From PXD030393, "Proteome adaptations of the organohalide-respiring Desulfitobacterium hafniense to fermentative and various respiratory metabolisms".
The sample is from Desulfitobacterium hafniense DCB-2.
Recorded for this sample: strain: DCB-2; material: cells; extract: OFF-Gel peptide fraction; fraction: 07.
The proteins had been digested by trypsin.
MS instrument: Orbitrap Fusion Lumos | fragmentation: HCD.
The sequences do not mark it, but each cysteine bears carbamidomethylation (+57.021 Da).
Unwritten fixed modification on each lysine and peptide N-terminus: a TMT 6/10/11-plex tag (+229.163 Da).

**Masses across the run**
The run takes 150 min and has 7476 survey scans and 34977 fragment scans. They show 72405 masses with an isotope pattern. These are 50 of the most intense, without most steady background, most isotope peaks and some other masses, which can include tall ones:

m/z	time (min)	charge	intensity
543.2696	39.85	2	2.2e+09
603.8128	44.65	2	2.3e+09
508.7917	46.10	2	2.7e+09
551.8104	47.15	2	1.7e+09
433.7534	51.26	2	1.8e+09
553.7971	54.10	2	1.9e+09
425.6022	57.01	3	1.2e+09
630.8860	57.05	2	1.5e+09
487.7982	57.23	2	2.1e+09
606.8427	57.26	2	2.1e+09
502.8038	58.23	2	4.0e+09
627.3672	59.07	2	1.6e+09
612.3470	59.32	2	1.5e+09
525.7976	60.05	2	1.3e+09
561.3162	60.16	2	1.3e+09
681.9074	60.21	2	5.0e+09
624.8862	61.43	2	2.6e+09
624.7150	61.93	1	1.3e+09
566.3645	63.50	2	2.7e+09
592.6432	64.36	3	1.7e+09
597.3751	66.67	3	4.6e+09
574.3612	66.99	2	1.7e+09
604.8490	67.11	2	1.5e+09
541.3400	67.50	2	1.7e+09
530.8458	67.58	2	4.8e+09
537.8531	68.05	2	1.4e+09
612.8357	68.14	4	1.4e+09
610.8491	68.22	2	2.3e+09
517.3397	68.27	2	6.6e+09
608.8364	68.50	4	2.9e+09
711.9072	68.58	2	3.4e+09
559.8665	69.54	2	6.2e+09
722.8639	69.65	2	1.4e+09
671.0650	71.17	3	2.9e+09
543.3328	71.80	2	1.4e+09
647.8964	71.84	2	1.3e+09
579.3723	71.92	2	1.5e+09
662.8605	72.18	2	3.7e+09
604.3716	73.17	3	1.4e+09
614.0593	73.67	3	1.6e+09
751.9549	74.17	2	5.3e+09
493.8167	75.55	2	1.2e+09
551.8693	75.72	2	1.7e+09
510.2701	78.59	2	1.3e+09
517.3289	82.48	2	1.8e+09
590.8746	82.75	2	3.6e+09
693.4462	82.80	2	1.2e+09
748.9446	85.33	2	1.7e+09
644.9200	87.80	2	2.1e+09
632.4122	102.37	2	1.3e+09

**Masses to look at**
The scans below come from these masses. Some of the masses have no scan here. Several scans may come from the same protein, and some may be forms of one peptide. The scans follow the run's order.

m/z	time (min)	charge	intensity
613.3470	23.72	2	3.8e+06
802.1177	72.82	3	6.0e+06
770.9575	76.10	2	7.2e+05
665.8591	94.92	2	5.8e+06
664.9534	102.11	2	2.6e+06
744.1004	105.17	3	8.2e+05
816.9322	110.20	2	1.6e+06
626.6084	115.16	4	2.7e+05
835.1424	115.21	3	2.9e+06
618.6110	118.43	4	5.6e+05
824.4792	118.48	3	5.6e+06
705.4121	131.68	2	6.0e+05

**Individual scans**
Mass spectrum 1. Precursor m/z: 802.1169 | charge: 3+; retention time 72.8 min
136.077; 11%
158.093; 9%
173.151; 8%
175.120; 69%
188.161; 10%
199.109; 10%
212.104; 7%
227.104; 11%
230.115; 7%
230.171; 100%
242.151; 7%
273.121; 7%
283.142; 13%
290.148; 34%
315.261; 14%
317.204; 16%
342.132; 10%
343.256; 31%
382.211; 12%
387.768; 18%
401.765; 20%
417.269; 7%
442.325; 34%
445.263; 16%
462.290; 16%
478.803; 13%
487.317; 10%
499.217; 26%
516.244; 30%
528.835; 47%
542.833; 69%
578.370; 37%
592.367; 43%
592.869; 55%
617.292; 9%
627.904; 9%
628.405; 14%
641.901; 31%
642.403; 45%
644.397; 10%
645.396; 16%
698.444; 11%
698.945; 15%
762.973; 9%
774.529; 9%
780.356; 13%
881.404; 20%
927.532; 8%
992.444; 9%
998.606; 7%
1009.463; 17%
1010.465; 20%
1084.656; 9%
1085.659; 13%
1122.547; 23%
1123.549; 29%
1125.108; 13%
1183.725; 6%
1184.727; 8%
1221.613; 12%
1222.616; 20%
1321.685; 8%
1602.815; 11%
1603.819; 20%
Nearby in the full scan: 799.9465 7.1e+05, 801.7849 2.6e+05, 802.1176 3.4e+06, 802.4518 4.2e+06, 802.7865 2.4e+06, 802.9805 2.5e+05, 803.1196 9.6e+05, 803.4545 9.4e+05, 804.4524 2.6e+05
Shortlist: {"SQKPGQVVIQTYTPEDR": "99%"}
Protein: Replication restart protein PriA (priA, B8FS82)
Ions assigned: 175.120 (y1), 290.148 (y2), 516.244 (y4), 617.292 (y5), 780.356 (y6), 881.404 (y7), 1009.463 (y8), 1122.547 (y9), 1221.613 (y10), 1602.815 (y14), 317.204 (b1), 445.263 (b2), 401.765 (b3++), 478.803 (b5++), 1084.656 (b6), 542.833 (b6++), 1183.725 (b7), 592.367 (b7++), 641.901 (b8++), 698.444 (b9++), 158.093 (y1-NH3), 273.121 (y2-NH3), 499.217 (y4-NH3), 992.444 (y8-NH3), 417.269 (a2), 774.529 (a3), 199.109 (internal TP), 212.104 (internal QT-H2O), 227.104 (internal PE), 230.115 (internal QT), 242.151 (internal IQ), 283.142 (internal PGQ), 342.132 (internal PED), 382.211 (internal PGQV), 136.077 (Imm-Y), 230.171 (tag ion), 592.869 (b7++ isotope), 642.403 (b8++ isotope), 698.945 (b9++ isotope), 1010.465 (y8 isotope), 1123.549 (y9 isotope), 1184.727 (b7 isotope), 1603.819 (y14 isotope)

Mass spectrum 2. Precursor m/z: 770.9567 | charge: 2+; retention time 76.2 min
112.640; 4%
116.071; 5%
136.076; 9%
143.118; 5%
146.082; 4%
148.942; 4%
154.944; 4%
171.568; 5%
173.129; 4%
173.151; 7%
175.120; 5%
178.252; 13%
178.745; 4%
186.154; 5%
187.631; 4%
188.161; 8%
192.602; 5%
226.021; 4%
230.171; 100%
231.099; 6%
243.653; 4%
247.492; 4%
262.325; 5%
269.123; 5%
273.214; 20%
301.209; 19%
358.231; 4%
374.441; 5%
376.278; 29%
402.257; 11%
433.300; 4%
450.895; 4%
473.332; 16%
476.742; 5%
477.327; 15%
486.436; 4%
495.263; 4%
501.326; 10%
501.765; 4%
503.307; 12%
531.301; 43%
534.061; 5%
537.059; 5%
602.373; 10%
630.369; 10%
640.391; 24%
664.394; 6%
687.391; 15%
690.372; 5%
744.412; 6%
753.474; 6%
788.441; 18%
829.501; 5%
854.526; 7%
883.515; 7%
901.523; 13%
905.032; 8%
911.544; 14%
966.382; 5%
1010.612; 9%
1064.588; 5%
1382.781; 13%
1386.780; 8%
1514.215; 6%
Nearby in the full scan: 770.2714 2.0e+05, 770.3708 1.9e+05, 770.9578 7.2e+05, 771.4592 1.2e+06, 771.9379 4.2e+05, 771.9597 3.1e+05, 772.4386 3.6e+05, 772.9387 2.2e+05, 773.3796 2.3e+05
Shortlist: {"ATEVGTIYTK": "99%"}
Protein: Threonine aldolase (Dhaf_1081, B8FZR7)
Ions assigned: 376.278 (y1), 477.327 (y2), 640.391 (y3), 753.474 (y4), 854.526 (y5), 911.544 (y6), 1010.612 (y7), 301.209 (b1), 402.257 (b2), 531.301 (b3), 630.369 (b4), 687.391 (b5), 788.441 (b6), 901.523 (b7), 1064.588 (b8), 883.515 (b7-H2O), 273.214 (a1), 503.307 (a3), 602.373 (a4), 231.099 (internal TE), 136.076 (Imm-Y), 230.171 (tag ion)

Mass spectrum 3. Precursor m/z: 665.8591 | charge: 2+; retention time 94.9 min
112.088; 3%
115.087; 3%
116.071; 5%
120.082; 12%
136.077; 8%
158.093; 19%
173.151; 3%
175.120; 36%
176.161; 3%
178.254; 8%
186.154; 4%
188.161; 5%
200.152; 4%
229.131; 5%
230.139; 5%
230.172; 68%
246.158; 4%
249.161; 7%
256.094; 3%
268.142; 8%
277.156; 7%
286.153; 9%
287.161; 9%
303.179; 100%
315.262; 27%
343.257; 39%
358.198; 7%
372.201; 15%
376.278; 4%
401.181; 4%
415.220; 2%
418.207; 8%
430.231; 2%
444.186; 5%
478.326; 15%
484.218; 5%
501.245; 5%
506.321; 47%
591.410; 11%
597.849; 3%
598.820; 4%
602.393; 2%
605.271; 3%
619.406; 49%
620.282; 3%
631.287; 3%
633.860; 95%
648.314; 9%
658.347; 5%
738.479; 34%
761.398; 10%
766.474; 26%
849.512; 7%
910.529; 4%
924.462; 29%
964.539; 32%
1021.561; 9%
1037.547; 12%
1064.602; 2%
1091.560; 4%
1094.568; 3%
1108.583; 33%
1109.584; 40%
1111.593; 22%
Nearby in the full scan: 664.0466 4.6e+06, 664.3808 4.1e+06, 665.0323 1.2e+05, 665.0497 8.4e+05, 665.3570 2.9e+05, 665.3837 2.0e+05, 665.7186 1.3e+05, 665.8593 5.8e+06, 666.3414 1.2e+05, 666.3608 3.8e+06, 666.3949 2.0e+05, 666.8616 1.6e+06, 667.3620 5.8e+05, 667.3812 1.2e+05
Shortlist: {"LYLFM(ox)DGAR": "99%"}
Protein: Threonine aldolase (Dhaf_1081, B8FZR7)
Ions assigned: 175.120 (y1), 246.158 (y2), 303.179 (y3), 418.207 (y4), 343.257 (b1), 506.321 (b2), 619.406 (b3), 766.474 (b4), 158.093 (y1-NH3), 229.131 (y2-NH3), 286.153 (y3-NH3), 401.181 (y4-NH3), 501.245 (y5-CH4SO), 648.314 (y6-CH4SO), 761.398 (y7-CH4SO), 924.462 (y8-CH4SO), 849.512 (b5-CH4SO), 964.539 (b6-CH4SO), 1021.561 (b7-CH4SO), 315.262 (a1), 478.326 (a2), 591.410 (a3), 738.479 (a4), 633.860 (prec-CH4SO++), 249.161 (internal YL-CO), 277.156 (internal YL), 112.088 (Imm-R-NH3), 120.082 (Imm-F), 136.077 (Imm-Y), 230.172 (tag ion)

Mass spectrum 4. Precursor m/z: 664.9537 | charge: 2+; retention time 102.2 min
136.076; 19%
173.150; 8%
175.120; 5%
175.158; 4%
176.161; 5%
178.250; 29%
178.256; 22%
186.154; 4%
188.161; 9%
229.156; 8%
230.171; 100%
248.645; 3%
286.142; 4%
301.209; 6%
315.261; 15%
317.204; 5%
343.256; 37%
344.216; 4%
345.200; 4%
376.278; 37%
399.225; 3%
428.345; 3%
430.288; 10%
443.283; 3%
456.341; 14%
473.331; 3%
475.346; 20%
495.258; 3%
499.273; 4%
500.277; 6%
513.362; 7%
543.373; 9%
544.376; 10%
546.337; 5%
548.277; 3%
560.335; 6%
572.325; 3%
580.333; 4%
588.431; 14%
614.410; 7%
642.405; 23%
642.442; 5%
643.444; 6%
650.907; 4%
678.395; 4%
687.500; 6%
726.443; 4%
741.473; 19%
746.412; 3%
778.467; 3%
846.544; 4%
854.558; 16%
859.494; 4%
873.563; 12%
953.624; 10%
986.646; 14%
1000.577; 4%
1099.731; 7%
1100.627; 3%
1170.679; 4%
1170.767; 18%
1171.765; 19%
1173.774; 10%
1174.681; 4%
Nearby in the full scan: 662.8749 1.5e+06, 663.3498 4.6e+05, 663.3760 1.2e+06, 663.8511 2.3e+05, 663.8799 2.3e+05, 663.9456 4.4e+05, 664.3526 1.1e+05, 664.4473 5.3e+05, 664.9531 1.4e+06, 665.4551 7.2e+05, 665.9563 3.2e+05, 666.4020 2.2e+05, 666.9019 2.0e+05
Shortlist: {"LIGEVLVK": "99%"}
Protein: Replication restart protein PriA (priA, B8FS82)
Ions assigned: 376.278 (y1), 475.346 (y2), 588.431 (y3), 687.500 (y4), 873.563 (y6), 986.646 (y7), 343.256 (b1), 456.341 (b2), 513.362 (b3), 642.405 (b4), 741.473 (b5), 854.558 (b6), 953.624 (b7), 315.261 (a1), 428.345 (a2), 614.410 (a4), 286.142 (internal GEV), 399.225 (internal IGEV), 230.171 (tag ion)

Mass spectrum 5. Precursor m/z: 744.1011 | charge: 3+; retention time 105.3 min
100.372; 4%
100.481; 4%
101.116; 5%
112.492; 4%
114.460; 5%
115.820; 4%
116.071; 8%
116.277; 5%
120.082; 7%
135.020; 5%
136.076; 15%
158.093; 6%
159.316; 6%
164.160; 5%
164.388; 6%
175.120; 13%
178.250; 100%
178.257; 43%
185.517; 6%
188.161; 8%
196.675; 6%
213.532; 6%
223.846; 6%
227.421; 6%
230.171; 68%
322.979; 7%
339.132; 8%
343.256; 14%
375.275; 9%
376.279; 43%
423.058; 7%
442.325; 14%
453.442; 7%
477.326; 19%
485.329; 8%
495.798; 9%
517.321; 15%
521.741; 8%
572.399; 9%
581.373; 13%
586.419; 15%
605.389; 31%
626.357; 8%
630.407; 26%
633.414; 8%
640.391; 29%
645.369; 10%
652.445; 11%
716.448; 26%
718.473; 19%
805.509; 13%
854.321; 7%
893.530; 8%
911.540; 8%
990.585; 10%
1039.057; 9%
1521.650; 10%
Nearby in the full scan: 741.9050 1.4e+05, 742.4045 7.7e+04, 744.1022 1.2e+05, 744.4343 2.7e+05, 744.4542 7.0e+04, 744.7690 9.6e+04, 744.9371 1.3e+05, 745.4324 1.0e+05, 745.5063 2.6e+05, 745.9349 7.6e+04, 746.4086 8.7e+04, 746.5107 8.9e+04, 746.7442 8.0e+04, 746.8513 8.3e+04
Against scan 2, the neutral mass is about 689.38 Da heavier. Shared peaks include scan 2's y1, y2, y3 and y6. Shifted by that mass: that scan's b1 to 990.585 (b7 here).
Shortlist: {"LVYISNATEVGTIYTK": "99%"}
Protein: Threonine aldolase (Dhaf_1081, B8FZR7)
Ions assigned: 376.279 (y1), 477.326 (y2), 640.391 (y3), 911.540 (y6), 343.256 (b1), 442.325 (b2), 605.389 (b3), 718.473 (b4), 805.509 (b5), 990.585 (b7), 893.530 (y6-H2O), 136.076 (Imm-Y), 230.171 (tag ion)

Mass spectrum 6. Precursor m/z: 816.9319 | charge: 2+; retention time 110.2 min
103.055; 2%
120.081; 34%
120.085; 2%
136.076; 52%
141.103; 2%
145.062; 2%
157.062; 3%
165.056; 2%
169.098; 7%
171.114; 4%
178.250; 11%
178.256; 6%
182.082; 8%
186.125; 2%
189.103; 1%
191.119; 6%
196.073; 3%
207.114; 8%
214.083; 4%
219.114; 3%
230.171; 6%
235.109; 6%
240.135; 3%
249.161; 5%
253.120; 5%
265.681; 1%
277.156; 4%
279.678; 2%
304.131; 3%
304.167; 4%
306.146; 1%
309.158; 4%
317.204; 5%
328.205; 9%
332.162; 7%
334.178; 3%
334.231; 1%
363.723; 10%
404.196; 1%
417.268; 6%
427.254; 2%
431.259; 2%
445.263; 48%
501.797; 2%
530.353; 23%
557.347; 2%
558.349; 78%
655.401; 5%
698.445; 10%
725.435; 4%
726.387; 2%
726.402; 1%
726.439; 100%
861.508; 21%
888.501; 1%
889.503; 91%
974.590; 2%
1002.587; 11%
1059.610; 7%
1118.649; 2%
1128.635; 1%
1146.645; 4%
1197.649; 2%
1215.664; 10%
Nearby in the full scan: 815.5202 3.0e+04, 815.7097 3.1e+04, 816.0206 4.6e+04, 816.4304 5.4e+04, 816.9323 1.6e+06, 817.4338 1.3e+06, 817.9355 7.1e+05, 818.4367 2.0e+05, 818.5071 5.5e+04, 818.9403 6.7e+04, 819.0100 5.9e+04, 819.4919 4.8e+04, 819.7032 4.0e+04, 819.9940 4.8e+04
Shortlist: {"SQIPAYLGSSFAY": "99%"}
Protein: Uracil-xanthine permease (Dhaf_3856, B8FS84)
Ions assigned: 182.082 (y1), 253.120 (y2), 317.204 (b1), 445.263 (b2), 558.349 (b3), 655.401 (b4), 726.439 (b5), 889.503 (b6), 1002.587 (b7), 1059.610 (b8), 1146.645 (b9), 235.109 (y2-H2O), 427.254 (b2-H2O), 1128.635 (b9-H2O), 1215.664 (b10-H2O), 417.268 (a2), 530.353 (a3), 698.445 (a5), 861.508 (a6), 974.590 (a7), 1118.649 (a9), 141.103 (internal PA-CO), 145.062 (internal GS), 169.098 (internal PA), 171.114 (internal LG), 191.119 (internal FA-CO), 219.114 (internal FA), 249.161 (internal YL-CO), 277.156 (internal YL), 306.146 (internal SFA), 332.162 (internal PAY), 334.178 (internal YLG), 120.081 (Imm-F), 136.076 (Imm-Y), 230.171 (tag ion)

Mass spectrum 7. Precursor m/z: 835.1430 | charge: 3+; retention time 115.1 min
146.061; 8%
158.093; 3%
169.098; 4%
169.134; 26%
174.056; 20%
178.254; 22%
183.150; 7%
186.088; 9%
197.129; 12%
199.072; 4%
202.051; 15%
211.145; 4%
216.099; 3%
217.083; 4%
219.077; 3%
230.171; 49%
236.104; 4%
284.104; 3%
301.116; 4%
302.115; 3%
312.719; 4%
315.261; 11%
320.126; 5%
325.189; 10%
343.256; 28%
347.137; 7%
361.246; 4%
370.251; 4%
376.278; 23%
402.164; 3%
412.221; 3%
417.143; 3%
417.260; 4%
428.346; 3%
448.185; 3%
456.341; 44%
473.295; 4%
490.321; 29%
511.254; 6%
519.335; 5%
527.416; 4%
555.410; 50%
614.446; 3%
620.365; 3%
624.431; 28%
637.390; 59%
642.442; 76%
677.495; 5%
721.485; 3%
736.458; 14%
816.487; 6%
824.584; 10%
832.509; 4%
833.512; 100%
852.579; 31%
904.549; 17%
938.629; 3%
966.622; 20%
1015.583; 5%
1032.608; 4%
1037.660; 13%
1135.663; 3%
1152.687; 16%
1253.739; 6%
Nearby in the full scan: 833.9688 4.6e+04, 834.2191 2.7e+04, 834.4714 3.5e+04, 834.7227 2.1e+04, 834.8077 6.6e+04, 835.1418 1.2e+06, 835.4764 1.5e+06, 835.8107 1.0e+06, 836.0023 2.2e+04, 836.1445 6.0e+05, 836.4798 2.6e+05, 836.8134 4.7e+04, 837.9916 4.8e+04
Shortlist: {"IIVSPINADTW(diox)QAPVFNK": "90%"}
Protein: Uracil-xanthine permease (Dhaf_3856, B8FS84)
Ions assigned: 376.278 (y1), 490.321 (y2), 637.390 (y3), 736.458 (y4), 833.512 (y5), 417.260 (y5++), 904.549 (y6), 1032.608 (y7), 343.256 (b1), 456.341 (b2), 555.410 (b3), 642.442 (b4), 852.579 (b6), 966.622 (b7), 1037.660 (b8), 1152.687 (b9), 1253.739 (b10), 473.295 (y2-NH3), 620.365 (y3-NH3), 816.487 (y5-NH3), 1015.583 (y7-NH3), 624.431 (b4-H2O), 721.485 (b5-H2O), 1135.663 (b9-NH3), 315.261 (a1), 428.346 (a2), 527.416 (a3), 614.446 (a4), 824.584 (a6), 938.629 (a7), 158.093 (internal NA-CO), 169.098 (internal AP), 169.134 (internal PV-CO), 183.150 (internal PI-CO), 186.088 (internal NA), 197.129 (internal PV), 199.072 (internal DT-H2O), 211.145 (internal PI), 217.083 (internal DT), 301.116 (internal NAD), 302.115 (internal TW(diox)-H2O), 320.126 (internal TW(diox)), 325.189 (internal PIN), 347.137 (internal W(diox)Q), 402.164 (internal NADT), 412.221 (internal SPIN), 448.185 (internal TW(diox)Q), 511.254 (internal PINAD), 230.171 (tag ion)

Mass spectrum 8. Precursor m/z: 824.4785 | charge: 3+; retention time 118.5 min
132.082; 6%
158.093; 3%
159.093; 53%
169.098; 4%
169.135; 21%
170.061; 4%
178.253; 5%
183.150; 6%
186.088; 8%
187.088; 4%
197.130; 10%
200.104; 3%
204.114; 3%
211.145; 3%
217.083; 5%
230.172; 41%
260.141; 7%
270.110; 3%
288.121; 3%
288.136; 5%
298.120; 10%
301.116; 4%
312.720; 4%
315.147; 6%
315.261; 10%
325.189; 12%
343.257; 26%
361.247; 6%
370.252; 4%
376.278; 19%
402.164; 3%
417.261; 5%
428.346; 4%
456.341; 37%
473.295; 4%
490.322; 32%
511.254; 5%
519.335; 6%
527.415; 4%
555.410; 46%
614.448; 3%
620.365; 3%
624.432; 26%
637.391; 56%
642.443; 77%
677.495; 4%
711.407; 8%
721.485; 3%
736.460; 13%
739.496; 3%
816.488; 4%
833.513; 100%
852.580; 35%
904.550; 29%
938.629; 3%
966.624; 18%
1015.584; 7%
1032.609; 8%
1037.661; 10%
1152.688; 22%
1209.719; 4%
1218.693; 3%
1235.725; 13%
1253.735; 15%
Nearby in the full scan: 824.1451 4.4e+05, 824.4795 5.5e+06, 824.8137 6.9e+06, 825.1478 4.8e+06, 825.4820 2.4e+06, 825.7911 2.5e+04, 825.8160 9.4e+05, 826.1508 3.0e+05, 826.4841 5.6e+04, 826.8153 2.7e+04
Compared with scan 7, the neutral mass is about 31.99 Da lighter. Shared peaks include scan 7's y1, y2, y3, y4, y5, y5++, y6 and y7.
Shortlist: {"IIVSPINADTWQAPVFNK": "99%"}
Protein: Uracil-xanthine permease (Dhaf_3856, B8FS84)
Ions assigned: 376.278 (y1), 490.322 (y2), 637.391 (y3), 736.460 (y4), 833.513 (y5), 417.261 (y5++), 904.550 (y6), 1032.609 (y7), 1218.693 (y8), 343.257 (b1), 456.341 (b2), 555.410 (b3), 642.443 (b4), 739.496 (b5), 852.580 (b6), 966.624 (b7), 1037.661 (b8), 1152.688 (b9), 1253.735 (b10), 473.295 (y2-NH3), 620.365 (y3-NH3), 816.488 (y5-NH3), 1015.584 (y7-NH3), 624.432 (b4-H2O), 721.485 (b5-H2O), 1235.725 (b10-H2O), 315.261 (a1), 428.346 (a2), 527.415 (a3), 614.448 (a4), 938.629 (a7), 158.093 (internal NA-CO), 169.098 (internal AP), 169.135 (internal PV-CO), 183.150 (internal PI-CO), 186.088 (internal NA), 197.130 (internal PV), 200.104 (internal QA), 211.145 (internal PI), 217.083 (internal DT), 260.141 (internal TW-CO), 270.110 (internal ADT-H2O), 288.121 (internal ADT), 288.136 (internal TW), 301.116 (internal NAD), 315.147 (internal WQ), 325.189 (internal PIN), 402.164 (internal NADT), 511.254 (internal PINAD), 159.093 (Imm-W), 230.172 (tag ion)

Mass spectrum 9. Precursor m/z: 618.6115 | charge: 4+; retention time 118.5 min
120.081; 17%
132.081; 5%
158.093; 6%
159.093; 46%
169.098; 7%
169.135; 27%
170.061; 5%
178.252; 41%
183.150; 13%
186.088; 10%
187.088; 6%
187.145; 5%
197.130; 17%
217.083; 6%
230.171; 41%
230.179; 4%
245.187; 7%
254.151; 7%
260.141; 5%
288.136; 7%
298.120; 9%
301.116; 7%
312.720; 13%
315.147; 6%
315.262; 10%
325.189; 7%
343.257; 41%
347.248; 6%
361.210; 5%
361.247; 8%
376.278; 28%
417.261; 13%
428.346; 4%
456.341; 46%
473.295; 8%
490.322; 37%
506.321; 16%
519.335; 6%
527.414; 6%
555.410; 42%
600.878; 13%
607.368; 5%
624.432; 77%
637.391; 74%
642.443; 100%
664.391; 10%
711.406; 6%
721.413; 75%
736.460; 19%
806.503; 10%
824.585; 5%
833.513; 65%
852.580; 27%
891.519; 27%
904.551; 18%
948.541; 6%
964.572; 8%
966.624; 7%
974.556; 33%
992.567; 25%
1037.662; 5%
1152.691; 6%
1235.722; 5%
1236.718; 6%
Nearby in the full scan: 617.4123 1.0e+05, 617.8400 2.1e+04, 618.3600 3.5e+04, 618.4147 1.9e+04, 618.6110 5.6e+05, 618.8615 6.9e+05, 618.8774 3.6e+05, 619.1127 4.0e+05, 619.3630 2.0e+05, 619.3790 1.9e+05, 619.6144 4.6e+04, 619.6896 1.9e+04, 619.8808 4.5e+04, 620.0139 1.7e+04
The same neutral mass as scan 8, at another charge and at about the same time. Shared peaks include that scan's b9, y1, y2, y3, y4, y5, y5++ and y6.
Shortlist: {"IIVSPINADTWQAPVFNK": "99%"}
Protein: Uracil-xanthine permease (Dhaf_3856, B8FS84)
Ions assigned: 376.278 (y1), 490.322 (y2), 637.391 (y3), 736.460 (y4), 833.513 (y5), 417.261 (y5++), 904.551 (y6), 343.257 (b1), 456.341 (b2), 555.410 (b3), 642.443 (b4), 852.580 (b6), 966.624 (b7), 1037.662 (b8), 1152.691 (b9), 473.295 (y2-NH3), 624.432 (b4-H2O), 1235.722 (b10-H2O), 1236.718 (b10-NH3), 315.262 (a1), 428.346 (a2), 527.414 (a3), 824.585 (a6), 158.093 (internal NA-CO), 169.098 (internal AP), 169.135 (internal PV-CO), 186.088 (internal NA), 197.130 (internal PV), 217.083 (internal DT), 260.141 (internal TW-CO), 288.136 (internal TW), 301.116 (internal NAD), 315.147 (internal WQ), 325.189 (internal PIN), 120.081 (Imm-F), 159.093 (Imm-W), 230.171 (tag ion)

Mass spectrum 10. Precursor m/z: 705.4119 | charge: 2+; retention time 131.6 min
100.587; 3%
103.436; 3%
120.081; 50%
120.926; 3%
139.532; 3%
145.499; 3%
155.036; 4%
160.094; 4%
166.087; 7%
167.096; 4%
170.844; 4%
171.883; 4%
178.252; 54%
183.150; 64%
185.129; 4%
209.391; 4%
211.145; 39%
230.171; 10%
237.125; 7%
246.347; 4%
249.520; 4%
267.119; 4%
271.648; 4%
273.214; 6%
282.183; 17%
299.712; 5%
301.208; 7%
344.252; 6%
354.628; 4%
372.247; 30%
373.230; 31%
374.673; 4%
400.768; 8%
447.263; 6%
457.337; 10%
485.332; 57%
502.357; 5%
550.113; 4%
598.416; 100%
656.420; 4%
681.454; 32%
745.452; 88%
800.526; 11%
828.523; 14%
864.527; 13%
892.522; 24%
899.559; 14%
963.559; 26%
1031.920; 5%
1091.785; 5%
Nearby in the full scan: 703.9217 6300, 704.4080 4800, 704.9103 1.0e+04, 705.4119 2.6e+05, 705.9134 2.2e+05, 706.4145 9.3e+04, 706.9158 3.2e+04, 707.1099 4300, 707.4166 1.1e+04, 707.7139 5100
Shortlist: {"AAILM(ox)FAPLAF": "99%"}
Protein: Uracil-xanthine permease (Dhaf_3856, B8FS84)
Ions assigned: 166.087 (y1), 237.125 (y2), 447.263 (y4), 301.208 (b1), 372.247 (b2), 485.332 (b3), 598.416 (b4), 745.452 (b5), 892.522 (b6), 963.559 (b7), 681.454 (b5-CH4SO), 828.523 (b6-CH4SO), 899.559 (b7-CH4SO), 273.214 (a1), 344.252 (a2), 457.337 (a3), 864.527 (a6), 183.150 (internal PL-CO), 185.129 (internal AI), 211.145 (internal PL), 282.183 (internal APL), 120.081 (Imm-F), 230.171 (tag ion)

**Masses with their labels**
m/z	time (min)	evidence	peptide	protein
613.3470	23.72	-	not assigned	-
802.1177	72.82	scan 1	SQKPGQVVIQTYTPEDR	priA
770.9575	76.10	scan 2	ATEVGTIYTK	Threonine aldolase (B8FZR7)
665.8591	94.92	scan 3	LYLFM(ox)DGAR	Threonine aldolase (B8FZR7)
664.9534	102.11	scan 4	LIGEVLVK	priA
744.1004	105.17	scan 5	LVYISNATEVGTIYTK	Threonine aldolase (B8FZR7)
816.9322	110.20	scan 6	SQIPAYLGSSFAY	Uracil-xanthine permease (B8FS84)
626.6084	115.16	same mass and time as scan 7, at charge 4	IIVSPINADTW(diox)QAPVFNK	Uracil-xanthine permease (B8FS84)
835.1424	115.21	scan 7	IIVSPINADTW(diox)QAPVFNK	Uracil-xanthine permease (B8FS84)
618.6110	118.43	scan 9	IIVSPINADTWQAPVFNK	Uracil-xanthine permease (B8FS84)
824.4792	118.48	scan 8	IIVSPINADTWQAPVFNK	Uracil-xanthine permease (B8FS84)
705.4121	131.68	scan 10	AAILM(ox)FAPLAF	Uracil-xanthine permease (B8FS84)

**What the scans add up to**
- Scans 1 and 4: 2 peptides of Replication restart protein PriA (priA, B8FS82). These scans cover residues 273-280 and 627-643 of its 775 residues.
- Scans 2, 3 and 5: 3 peptides of Threonine aldolase (Dhaf_1081, B8FZR7). These scans cover residues 134-149 and 164-172 of its 344 residues.
- Scans 6, 7, 8, 9 and 10: 3 peptides of Uracil-xanthine permease (Dhaf_3856, B8FS84). These scans cover residues 62-74 and 209-237 of its 414 residues.